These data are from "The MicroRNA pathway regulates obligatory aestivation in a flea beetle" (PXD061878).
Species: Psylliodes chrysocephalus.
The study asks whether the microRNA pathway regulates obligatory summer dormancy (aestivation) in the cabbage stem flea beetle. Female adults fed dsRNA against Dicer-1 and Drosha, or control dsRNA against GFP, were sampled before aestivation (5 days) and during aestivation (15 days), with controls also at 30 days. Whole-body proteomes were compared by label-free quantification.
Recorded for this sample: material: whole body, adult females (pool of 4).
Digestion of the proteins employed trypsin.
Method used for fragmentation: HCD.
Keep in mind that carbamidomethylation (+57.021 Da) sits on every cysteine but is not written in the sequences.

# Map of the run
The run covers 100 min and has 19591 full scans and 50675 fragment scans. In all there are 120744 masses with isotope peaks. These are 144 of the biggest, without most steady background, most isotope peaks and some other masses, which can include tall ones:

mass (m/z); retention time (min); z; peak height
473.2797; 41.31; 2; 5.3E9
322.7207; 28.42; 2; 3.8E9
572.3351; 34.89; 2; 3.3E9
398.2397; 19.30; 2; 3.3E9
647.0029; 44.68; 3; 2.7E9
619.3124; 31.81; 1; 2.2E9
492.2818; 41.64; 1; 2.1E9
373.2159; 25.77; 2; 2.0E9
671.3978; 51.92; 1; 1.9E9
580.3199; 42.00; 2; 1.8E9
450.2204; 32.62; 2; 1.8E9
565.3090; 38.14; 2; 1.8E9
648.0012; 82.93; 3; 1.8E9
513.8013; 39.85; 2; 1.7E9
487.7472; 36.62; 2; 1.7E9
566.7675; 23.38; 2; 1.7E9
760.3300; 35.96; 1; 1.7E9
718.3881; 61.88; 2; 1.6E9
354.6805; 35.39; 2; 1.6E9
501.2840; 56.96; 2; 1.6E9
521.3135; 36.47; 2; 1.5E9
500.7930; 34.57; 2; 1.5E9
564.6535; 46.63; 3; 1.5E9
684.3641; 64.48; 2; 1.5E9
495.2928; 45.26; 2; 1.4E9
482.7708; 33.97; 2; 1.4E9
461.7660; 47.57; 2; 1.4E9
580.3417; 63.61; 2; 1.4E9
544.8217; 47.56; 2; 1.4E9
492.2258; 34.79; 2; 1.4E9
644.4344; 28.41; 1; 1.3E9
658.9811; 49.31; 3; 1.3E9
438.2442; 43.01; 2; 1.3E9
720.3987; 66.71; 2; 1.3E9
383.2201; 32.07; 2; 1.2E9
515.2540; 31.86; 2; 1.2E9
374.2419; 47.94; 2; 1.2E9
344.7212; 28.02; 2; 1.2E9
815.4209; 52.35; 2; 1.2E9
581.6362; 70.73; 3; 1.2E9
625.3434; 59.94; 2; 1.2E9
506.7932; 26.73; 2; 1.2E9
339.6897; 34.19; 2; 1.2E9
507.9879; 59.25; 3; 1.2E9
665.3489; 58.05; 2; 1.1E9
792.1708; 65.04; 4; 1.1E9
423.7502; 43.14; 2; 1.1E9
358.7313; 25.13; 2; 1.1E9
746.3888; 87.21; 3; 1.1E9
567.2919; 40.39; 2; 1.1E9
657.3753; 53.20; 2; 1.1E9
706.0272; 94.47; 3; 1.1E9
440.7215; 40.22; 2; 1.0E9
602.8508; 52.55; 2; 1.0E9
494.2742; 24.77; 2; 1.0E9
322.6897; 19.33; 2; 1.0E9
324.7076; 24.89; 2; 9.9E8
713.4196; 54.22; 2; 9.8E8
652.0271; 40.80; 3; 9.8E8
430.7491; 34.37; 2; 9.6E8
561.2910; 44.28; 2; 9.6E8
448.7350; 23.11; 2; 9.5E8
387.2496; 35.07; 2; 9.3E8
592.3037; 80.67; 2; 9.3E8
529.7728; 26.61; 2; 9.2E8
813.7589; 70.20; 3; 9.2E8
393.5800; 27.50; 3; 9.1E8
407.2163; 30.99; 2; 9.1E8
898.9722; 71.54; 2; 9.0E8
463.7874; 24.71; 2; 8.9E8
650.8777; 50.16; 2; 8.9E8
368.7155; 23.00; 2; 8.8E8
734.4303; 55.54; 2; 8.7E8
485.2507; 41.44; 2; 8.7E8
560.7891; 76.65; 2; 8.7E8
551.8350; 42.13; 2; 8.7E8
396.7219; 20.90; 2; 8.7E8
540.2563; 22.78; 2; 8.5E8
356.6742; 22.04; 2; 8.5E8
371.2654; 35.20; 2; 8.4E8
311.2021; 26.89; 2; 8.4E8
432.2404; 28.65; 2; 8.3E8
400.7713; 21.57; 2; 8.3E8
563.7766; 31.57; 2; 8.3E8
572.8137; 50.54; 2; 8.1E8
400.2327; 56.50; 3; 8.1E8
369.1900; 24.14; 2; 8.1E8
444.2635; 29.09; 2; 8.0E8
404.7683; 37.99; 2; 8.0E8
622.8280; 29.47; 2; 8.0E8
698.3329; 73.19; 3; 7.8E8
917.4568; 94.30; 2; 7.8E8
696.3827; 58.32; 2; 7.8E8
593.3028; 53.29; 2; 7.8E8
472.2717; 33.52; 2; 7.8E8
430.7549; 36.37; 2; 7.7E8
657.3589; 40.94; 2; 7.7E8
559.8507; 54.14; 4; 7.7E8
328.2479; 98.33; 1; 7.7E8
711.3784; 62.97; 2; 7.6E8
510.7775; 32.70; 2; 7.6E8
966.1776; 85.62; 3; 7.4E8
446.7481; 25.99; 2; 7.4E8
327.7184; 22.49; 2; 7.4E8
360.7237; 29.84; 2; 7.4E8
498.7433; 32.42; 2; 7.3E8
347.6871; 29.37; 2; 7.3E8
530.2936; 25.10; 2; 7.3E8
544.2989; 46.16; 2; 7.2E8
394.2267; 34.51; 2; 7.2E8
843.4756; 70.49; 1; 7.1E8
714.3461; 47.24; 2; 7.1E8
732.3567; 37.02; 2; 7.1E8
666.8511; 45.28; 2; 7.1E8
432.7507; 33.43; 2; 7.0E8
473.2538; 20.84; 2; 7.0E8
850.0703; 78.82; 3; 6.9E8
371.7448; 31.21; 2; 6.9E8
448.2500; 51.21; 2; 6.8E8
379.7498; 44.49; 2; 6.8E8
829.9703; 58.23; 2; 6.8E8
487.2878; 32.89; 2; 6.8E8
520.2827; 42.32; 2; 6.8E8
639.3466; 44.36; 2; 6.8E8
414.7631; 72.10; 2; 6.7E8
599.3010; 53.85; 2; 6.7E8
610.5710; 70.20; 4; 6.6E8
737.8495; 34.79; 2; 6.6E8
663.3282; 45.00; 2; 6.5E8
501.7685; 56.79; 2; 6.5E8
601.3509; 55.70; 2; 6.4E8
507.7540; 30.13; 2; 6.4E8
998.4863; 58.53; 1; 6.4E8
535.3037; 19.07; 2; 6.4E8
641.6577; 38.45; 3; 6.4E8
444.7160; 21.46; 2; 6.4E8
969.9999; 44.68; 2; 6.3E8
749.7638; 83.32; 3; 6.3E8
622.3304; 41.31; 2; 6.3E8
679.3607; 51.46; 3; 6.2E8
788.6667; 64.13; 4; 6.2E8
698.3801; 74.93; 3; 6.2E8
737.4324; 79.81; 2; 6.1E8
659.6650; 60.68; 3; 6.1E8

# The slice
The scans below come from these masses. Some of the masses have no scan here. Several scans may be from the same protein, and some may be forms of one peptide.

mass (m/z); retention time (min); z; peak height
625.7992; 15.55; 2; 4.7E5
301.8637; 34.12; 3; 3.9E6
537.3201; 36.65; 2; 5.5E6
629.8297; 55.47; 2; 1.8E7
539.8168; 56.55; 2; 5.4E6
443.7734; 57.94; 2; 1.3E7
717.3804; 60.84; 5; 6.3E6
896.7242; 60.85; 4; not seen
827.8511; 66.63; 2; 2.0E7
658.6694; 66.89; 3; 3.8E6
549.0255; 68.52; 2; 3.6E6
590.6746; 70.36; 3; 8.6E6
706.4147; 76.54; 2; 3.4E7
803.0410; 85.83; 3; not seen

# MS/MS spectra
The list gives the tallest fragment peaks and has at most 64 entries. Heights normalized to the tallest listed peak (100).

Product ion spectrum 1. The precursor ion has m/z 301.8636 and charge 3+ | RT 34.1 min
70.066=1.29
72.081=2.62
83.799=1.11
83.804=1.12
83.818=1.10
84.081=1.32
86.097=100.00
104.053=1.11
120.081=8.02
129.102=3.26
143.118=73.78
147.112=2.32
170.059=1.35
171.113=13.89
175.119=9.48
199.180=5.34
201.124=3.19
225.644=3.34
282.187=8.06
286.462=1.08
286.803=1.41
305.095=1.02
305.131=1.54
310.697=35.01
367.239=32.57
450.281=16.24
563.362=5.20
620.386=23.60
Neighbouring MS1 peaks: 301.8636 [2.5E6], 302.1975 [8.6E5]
Assigned peaks:
175.119  y1 +R
450.281  y3 +KF
225.644  y3 2+
620.386  y5 +IG
310.697  y5 2+
367.239  y6 2+ +I
171.113  b2 +GI
143.118  a2
84.081  imm K-NH3
86.097  imm L/I
120.081  imm F
Matches:
* GIIIGKFR: 0.30
* GIIGIKFR: 0.25
These differ by one swap of neighbours.

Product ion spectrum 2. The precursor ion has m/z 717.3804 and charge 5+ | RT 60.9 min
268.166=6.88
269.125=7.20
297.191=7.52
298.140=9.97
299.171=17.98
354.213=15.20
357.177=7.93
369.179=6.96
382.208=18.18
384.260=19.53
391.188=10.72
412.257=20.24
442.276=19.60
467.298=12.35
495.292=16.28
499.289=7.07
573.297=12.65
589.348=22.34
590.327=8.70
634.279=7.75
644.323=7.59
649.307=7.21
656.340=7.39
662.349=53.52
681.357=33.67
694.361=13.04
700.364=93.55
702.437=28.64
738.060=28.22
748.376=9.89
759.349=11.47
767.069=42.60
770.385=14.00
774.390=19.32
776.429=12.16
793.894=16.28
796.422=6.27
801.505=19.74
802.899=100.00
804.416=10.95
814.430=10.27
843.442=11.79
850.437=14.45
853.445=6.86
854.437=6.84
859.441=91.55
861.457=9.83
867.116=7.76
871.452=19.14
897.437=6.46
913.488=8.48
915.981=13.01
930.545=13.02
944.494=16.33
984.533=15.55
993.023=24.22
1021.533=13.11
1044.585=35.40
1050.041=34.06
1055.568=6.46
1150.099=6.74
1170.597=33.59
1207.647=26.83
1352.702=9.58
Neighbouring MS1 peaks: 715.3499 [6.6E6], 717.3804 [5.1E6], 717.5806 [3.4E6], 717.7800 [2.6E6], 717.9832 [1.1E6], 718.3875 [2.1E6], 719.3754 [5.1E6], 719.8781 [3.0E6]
Assigned peaks:
590.327  y5
776.429  y7 +SV
913.488  y8 +H
774.390  y14 2+
802.899  y15 2+ +G
859.441  y16 2+ +L
573.297  y16 3+
915.981  y17 2+ +L
944.494  y18 2+ +G
993.023  y19 2+ +P
662.349  y19 3+
1021.533  y20 2+ +G
681.357  y20 3+
1050.041  y21 2+ +G
700.364  y21 3+
738.060  y22 3+ +L
1150.099  y23 2+ +S
767.069  y23 3+
299.171  b4
412.257  b5 +L
499.289  b6 +S
814.430  b9 +SDL
871.452  b10 +G
984.533  b11 +L
1055.568  b12 +A
1170.597  b13 +D
793.894  y15-H2O 2+
850.437  y16-H2O 2+
796.422  b9-H2O
853.445  b10-H2O
1352.702  b15-H2O
384.260  a5
268.166  internal PGL
269.125  internal GGPG
357.177  internal GLAD
495.292  internal PGLLGG
Matches:
* GALGLSSDLGLADISLGGPGLLGGTHTHTHSVSTINR via the M+1 peak: 0.99

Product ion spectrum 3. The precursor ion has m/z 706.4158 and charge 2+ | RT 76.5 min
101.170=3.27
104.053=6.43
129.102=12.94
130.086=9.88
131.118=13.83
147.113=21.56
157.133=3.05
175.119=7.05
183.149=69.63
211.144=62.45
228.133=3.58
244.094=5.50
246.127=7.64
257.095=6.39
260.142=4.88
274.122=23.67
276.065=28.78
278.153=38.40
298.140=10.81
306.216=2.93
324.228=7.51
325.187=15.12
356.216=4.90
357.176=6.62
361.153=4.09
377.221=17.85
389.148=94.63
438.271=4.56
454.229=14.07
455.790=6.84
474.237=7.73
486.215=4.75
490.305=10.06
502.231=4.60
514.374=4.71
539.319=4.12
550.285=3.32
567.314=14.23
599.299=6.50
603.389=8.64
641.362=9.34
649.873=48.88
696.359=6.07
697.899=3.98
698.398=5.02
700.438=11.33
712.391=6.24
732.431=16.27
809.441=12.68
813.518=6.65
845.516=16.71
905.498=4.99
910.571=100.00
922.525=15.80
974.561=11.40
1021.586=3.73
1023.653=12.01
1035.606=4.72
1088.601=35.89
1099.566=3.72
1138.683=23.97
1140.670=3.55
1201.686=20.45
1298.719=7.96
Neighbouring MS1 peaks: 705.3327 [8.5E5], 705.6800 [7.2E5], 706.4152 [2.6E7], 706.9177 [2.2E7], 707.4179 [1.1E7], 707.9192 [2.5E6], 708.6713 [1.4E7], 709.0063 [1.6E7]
Assigned peaks:
147.113  y1 +K
278.153  y2 +M
377.221  y3 +V
490.305  y4 +L
603.389  y5 +L
732.431  y6 +E
845.516  y7 +I
974.561  y8 +E
1088.601  y9 +N
1201.686  y10 +L
649.873  y11 2+ +P
211.144  b2 +LP
324.228  b3 +L
438.271  b4 +N
567.314  b5 +E
809.441  b7 +IE
922.525  b8 +L
1035.606  b9 +L
129.102  y1-H2O
130.086  y1-NH3
260.142  y2-H2O
641.362  y11-NH3 2+
306.216  b3-H2O
550.285  b5-NH3
905.498  b8-NH3
183.149  a2
539.319  a5
697.899  precursor-NH3 2+
228.133  internal LN
244.094  internal NE
325.187  internal PLN
356.216  internal IEL
357.176  internal LNE
454.229  internal PLNE
486.215  internal NEIE
696.359  internal PLNEIE
104.053  imm M
698.398  precursor-NH3 2+ isotope
Matches:
* LPLNEIELLVMK: 0.99

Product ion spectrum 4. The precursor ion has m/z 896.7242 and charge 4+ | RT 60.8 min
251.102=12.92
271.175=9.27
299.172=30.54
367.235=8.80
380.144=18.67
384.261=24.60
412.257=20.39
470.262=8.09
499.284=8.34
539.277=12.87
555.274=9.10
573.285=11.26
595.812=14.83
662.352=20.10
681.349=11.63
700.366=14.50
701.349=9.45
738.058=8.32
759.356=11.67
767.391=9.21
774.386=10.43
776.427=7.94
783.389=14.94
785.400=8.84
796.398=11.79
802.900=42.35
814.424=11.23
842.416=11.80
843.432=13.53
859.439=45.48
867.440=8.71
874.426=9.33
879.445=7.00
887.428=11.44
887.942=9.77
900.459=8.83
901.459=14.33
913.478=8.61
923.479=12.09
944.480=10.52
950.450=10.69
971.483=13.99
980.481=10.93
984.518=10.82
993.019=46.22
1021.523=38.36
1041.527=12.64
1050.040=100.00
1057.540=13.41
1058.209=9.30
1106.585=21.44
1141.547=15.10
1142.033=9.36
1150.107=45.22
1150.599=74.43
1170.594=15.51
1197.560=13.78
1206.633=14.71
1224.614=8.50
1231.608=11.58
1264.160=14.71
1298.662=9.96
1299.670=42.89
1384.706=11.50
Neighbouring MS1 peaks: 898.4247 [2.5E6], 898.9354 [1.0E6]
Assigned peaks:
776.427  y7
913.478  y8 +H
774.386  y14 2+
802.900  y15 2+ +G
859.439  y16 2+ +L
573.285  y16 3+
944.480  y18 2+ +GL
993.019  y19 2+ +P
662.352  y19 3+
1021.523  y20 2+ +G
681.349  y20 3+
1050.040  y21 2+ +G
700.366  y21 3+
1106.585  y22 2+ +L
738.058  y22 3+
1150.107  y23 2+ +S
1206.633  y24 2+ +I
1264.160  y25 2+ +D
1299.670  y26 2+ +A
1384.706  y28 2+ +GL
923.479  y28 3+
1057.540  y32 3+
299.172  b4
412.257  b5 +L
499.284  b6 +S
701.349  b8 +SD
814.424  b9 +L
984.518  b11 +GL
1170.594  b13 +AD
1041.527  y21-NH3 2+
271.175  a4
384.261  a5
1150.599  y23 2+ isotope
Matches:
* GALGLSSDLGLADISLGGPGLLGGTHTHTHSVSTINR via the M+2 peak: 0.99

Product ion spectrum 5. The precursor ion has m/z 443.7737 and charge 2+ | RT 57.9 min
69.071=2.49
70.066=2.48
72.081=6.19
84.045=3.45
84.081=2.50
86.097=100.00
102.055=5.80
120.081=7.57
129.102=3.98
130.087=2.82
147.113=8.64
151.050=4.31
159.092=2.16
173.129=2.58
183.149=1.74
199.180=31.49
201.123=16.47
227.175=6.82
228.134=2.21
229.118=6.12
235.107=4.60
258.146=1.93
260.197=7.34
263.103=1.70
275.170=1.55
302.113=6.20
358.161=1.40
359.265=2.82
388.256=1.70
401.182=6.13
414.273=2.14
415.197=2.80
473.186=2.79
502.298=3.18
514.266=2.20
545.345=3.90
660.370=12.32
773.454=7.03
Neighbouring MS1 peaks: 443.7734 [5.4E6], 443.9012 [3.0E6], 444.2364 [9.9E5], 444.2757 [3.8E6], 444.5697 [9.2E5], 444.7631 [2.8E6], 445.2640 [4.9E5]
Assigned peaks:
147.113  y1 +K
260.197  y2 +L
359.265  y3 +V
545.345  y4 +W
660.370  y5 +D
773.454  y6 +L
227.175  b2 +IL
129.102  y1-H2O
130.087  y1-NH3
199.180  a2
302.113  internal DW
401.182  internal DWV
415.197  internal LDW
514.266  internal LDWV
72.081  imm V
84.081  imm K-NH3
86.097  imm L/I
159.092  imm W
Matches:
* ILDWVLK: 0.99
Another precursor seems to contribute: DIEDLELNLQK (3+, m/z 443.90): b2 229.118, y2 275.170, b3 358.161, y3 388.256, b4 473.186, y4 502.298

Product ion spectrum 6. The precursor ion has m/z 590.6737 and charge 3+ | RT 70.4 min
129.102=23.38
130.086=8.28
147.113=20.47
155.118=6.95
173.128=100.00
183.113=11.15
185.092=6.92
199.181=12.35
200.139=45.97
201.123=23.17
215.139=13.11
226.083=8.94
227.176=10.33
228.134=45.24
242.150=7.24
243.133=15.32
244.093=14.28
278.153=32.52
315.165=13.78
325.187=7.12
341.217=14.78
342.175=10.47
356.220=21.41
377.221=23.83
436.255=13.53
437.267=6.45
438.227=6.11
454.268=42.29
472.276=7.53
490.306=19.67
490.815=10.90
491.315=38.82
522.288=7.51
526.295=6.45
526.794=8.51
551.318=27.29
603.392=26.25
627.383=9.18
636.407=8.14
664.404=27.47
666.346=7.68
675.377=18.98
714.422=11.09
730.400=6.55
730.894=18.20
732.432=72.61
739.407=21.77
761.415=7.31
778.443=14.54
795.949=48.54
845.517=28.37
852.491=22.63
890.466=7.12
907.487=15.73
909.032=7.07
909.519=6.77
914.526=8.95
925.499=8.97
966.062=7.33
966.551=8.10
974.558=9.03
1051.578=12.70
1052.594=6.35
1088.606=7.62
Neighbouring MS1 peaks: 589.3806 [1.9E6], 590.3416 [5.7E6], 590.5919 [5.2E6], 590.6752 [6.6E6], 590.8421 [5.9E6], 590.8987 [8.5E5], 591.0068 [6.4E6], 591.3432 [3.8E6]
Against scan 3, this peptide measures about 358.18 Da heavier. The peaks in common include that scan's y2, y3, y4, y5, y6, y7, y8 and y9. Shifted by that mass: scan 3's b5 to 925.499 (b8 here).
Assigned peaks:
147.113  y1 +K
278.153  y2 +M
377.221  y3 +V
490.306  y4 +L
603.392  y5 +L
732.432  y6 +E
845.517  y7 +I
974.558  y8 +E
1088.606  y9 +N
472.276  b4
925.499  b8
129.102  y1-H2O
130.086  y1-NH3
714.422  y6-H2O
454.268  b4-H2O
551.318  b5-H2O
664.404  b6-H2O
778.443  b7-H2O
907.487  b8-H2O
325.187  internal PLN
356.220  internal IEL
Matches:
* ETKLPLNEIELLVMK: 0.99

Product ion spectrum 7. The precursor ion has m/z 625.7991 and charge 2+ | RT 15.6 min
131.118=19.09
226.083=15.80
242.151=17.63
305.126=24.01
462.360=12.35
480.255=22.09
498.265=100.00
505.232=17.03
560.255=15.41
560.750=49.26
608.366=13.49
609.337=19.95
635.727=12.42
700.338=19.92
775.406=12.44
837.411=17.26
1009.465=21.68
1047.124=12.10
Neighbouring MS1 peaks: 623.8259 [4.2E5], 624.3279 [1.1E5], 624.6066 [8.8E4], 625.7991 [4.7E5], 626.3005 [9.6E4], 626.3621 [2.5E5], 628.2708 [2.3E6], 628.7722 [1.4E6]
Assigned peaks:
700.338  y5
837.411  y6 +H
1009.465  y8 +GD
505.232  y8 2+
242.151  b2 +IQ
560.255  y9-H2O 2+
560.750  y9-NH3 2+
Matches:
* IQGDHAQYYR: 0.90

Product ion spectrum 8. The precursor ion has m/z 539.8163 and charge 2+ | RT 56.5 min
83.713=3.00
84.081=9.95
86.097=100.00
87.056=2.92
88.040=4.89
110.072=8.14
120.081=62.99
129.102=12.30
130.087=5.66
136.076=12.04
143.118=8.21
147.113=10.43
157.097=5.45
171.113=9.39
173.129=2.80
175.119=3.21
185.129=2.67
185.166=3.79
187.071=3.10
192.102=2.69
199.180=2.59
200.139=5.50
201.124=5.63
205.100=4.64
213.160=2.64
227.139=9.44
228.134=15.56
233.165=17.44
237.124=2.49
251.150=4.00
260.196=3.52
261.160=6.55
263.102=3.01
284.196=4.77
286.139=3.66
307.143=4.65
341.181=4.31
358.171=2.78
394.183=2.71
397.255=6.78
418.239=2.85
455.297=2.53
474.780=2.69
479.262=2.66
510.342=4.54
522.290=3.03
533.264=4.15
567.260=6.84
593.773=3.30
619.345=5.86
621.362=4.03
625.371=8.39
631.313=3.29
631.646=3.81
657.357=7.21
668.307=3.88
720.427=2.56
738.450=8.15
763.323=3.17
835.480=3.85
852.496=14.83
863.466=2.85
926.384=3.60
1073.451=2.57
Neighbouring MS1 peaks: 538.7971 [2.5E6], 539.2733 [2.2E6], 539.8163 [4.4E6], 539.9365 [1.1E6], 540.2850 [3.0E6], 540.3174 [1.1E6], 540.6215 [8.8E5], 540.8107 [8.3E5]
Assigned peaks:
147.113  y1 +K
260.196  y2 +L
397.255  y3 +H
510.342  y4 +I
625.371  y5 +D
738.450  y6 +L
852.496  y7 +N
227.139  b2 +(ac)-AI
341.181  b3 +N
129.102  y1-H2O
130.087  y1-NH3
418.239  y7-NH3 2+
474.780  y8-NH3 2+
479.262  internal LDIH
84.081  imm K-NH3
86.097  imm L/I
87.056  imm N
88.040  imm D
110.072  imm H
Matches:
* (ac)-AINLDIHLK: 0.99

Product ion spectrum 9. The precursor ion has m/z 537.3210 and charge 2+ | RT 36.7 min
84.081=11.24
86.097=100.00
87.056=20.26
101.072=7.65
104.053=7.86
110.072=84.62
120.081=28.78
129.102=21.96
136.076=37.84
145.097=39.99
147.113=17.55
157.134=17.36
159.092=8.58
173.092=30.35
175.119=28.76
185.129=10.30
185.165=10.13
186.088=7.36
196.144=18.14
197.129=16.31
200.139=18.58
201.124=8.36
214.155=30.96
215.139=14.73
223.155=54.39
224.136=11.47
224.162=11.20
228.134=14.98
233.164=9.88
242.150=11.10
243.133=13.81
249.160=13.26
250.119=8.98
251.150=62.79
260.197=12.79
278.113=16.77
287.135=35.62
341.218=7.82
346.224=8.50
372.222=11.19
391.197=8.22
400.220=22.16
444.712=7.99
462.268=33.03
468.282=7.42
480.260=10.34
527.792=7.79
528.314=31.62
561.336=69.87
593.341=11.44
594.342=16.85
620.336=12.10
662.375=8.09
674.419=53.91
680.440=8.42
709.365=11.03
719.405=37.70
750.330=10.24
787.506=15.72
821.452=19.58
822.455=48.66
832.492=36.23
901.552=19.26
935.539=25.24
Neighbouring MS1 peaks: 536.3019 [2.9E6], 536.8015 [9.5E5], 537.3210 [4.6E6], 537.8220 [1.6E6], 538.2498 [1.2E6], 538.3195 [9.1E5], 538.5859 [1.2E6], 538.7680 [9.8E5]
Assigned peaks:
175.119  y1 +R
462.268  y4 +SIS
719.405  y7 +GSI
832.492  y8 +I
242.150  b2 +QI
101.072  a1
214.155  a2
528.314  precursor-H2O 2+
86.097  imm L/I
Matches:
* QIIGSISISR: 0.99

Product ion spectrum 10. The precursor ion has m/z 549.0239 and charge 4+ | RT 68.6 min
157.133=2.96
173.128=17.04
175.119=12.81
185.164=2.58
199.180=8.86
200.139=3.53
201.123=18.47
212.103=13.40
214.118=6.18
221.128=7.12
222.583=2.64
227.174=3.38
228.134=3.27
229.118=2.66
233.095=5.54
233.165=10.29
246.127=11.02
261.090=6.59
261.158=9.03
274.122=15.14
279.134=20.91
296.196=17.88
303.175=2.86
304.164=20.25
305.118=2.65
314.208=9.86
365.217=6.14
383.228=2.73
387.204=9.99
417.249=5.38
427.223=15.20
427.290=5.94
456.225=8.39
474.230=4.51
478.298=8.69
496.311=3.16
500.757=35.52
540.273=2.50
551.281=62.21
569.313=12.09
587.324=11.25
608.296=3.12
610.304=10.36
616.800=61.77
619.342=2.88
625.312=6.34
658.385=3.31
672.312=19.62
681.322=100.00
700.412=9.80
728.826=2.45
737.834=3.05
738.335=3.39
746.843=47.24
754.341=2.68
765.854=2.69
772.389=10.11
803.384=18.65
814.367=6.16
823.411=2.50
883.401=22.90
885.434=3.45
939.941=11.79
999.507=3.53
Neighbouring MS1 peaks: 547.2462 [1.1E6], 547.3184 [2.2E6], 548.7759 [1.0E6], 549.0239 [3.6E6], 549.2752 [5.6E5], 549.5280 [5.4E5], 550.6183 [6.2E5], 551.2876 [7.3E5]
Assigned peaks:
175.119  y1 +R
610.304  y5
427.223  y7 2+ +SR
500.757  y8 2+ +F
551.281  y9 2+ +T
616.800  y10 2+ +M
681.322  y11 2+ +E
746.843  y12 2+ +M
803.384  y13 2+ +L
883.401  y14 2+ +C
939.941  y15 2+ +L
201.123  b2 +IS
314.208  b3 +L
427.290  b4 +L
587.324  b5 +C
700.412  b6 +L
672.312  y11-H2O 2+
737.834  y12-H2O 2+
738.335  y12-NH3 2+
296.196  b3-H2O
569.313  b5-H2O
173.128  a2
199.180  internal LL-CO
227.174  internal LL
233.095  internal MT
246.127  internal LC-CO
261.090  internal ME
274.122  internal LC
387.204  internal LLC
Matches:
* ISLLCLMEMTFSRPSHNR via the M+1 peak: 0.99

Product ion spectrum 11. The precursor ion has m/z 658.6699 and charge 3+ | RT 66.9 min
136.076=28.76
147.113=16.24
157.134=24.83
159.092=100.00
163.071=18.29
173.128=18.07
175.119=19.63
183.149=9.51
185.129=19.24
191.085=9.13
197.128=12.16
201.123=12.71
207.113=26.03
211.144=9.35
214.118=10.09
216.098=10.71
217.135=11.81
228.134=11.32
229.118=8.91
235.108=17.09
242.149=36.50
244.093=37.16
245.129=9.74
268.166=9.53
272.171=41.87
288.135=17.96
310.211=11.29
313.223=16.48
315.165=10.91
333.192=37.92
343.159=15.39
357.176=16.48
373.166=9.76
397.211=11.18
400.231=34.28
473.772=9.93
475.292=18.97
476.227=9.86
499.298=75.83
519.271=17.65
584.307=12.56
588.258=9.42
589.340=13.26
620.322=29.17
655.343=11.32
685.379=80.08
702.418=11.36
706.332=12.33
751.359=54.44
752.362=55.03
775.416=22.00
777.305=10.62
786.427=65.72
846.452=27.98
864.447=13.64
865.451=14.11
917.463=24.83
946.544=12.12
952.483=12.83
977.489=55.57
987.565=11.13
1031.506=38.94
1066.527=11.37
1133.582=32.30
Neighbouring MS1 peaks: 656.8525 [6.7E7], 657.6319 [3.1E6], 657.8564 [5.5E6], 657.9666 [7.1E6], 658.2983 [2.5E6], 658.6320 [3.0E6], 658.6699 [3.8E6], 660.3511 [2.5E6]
Assigned peaks:
175.119  y1 +R
272.171  y2 +P
400.231  y3 +Q
499.298  y4 +V
685.379  y5 +W
786.427  y6 +T
917.463  y7 +M
1031.506  y8 +N
242.149  b3 +GAI
357.176  b4 +D
584.307  b6 +QV
655.343  b7 +A
315.165  internal TVN
343.159  internal DQV
159.092  imm W
Matches:
* GAIDQVASTVNMTWVQPR via the M+1 peak: 0.99

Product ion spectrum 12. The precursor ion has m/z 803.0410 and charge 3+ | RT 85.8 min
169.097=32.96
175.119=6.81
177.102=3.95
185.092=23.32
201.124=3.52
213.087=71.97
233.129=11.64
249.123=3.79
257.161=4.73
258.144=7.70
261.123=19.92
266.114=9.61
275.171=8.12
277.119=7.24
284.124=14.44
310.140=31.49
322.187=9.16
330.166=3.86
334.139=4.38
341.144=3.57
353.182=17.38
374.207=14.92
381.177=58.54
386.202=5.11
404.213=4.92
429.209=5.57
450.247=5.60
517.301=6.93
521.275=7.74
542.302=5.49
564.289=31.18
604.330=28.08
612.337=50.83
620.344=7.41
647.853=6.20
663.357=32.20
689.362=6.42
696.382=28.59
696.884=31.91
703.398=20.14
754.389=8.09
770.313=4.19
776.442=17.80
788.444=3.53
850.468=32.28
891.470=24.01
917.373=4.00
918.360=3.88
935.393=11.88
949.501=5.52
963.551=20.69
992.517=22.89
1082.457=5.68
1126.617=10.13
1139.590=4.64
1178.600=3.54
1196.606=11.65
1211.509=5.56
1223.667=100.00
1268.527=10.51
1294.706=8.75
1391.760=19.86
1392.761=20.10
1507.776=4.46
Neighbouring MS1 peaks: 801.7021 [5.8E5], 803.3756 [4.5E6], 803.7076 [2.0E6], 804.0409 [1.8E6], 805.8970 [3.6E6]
Assigned peaks:
175.119  y1 +R
322.187  y2 +F
450.247  y3 +Q
564.289  y4 +N
663.357  y5 +V
776.442  y6 +L
891.470  y7 +D
992.517  y8 +T
1139.590  y9 +F
1196.606  y10 +G
935.393  b8
1082.457  b9 +F
1211.509  b10 +E
1268.527  b11 +G
1178.600  y10-H2O
770.313  b7-H2O
918.360  b8-NH3
330.166  internal TDL
334.139  internal FEG
341.144  internal PEN
Matches:
* LPENCSSFFEGFTDLVNQFR: 0.99

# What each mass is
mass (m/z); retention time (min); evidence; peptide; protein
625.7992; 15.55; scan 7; IQGDHAQYYR; 26S proteasome non-ATPase regulatory subunit 13 (A0A9P0GA17)
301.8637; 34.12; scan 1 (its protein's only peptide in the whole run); GIIIGKFR (only a guess); Endoplasmic reticulum junction formation protein lunapark (A0A9P0D178), if the peptide is right (rests on one peptide)
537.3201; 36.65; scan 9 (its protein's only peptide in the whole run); QIIGSISISR; Tr-type G domain-containing protein (A0A9P0DA96) (rests on one peptide)
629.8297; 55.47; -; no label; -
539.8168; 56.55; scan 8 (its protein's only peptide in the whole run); (ac)-AINLDIHLK; Vacuolar protein sorting-associated protein 26C (A0A9P0D866) (rests on one peptide)
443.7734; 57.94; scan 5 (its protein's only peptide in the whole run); ILDWVLK; ER membrane protein complex subunit 2 (A0A9P0CZS5) (rests on one peptide)
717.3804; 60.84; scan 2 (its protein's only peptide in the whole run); GALGLSSDLGLADISLGGPGLLGGTHTHTHSVSTINR via the M+1 peak; Uncharacterized protein (A0A9P0CI44) (rests on one peptide)
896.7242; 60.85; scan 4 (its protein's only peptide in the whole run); GALGLSSDLGLADISLGGPGLLGGTHTHTHSVSTINR via the M+2 peak; Uncharacterized protein (A0A9P0CI44) (rests on one peptide)
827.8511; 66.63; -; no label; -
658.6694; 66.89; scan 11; GAIDQVASTVNMTWVQPR via the M+1 peak; 26S proteasome non-ATPase regulatory subunit 13 (A0A9P0GA17)
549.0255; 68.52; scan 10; ISLLCLMEMTFSRPSHNR via the M+1 peak; 26S proteasome non-ATPase regulatory subunit 13 (A0A9P0GA17)
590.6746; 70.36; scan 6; ETKLPLNEIELLVMK; 26S proteasome non-ATPase regulatory subunit 13 (A0A9P0GA17)
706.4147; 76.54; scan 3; LPLNEIELLVMK; 26S proteasome non-ATPase regulatory subunit 13 (A0A9P0GA17)
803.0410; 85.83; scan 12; LPENCSSFFEGFTDLVNQFR; PWWP domain-containing protein (A0A9P0GLU6)

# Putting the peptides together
- Scans 3, 6, 7, 10 and 11: 5 peptides of 26S proteasome non-ATPase regulatory subunit 13 (PSYICH_LOCUS3380, A0A9P0GA17). These scans cover residues 174-183, 281-298, 308-322 and 331-348 of its 386 residues.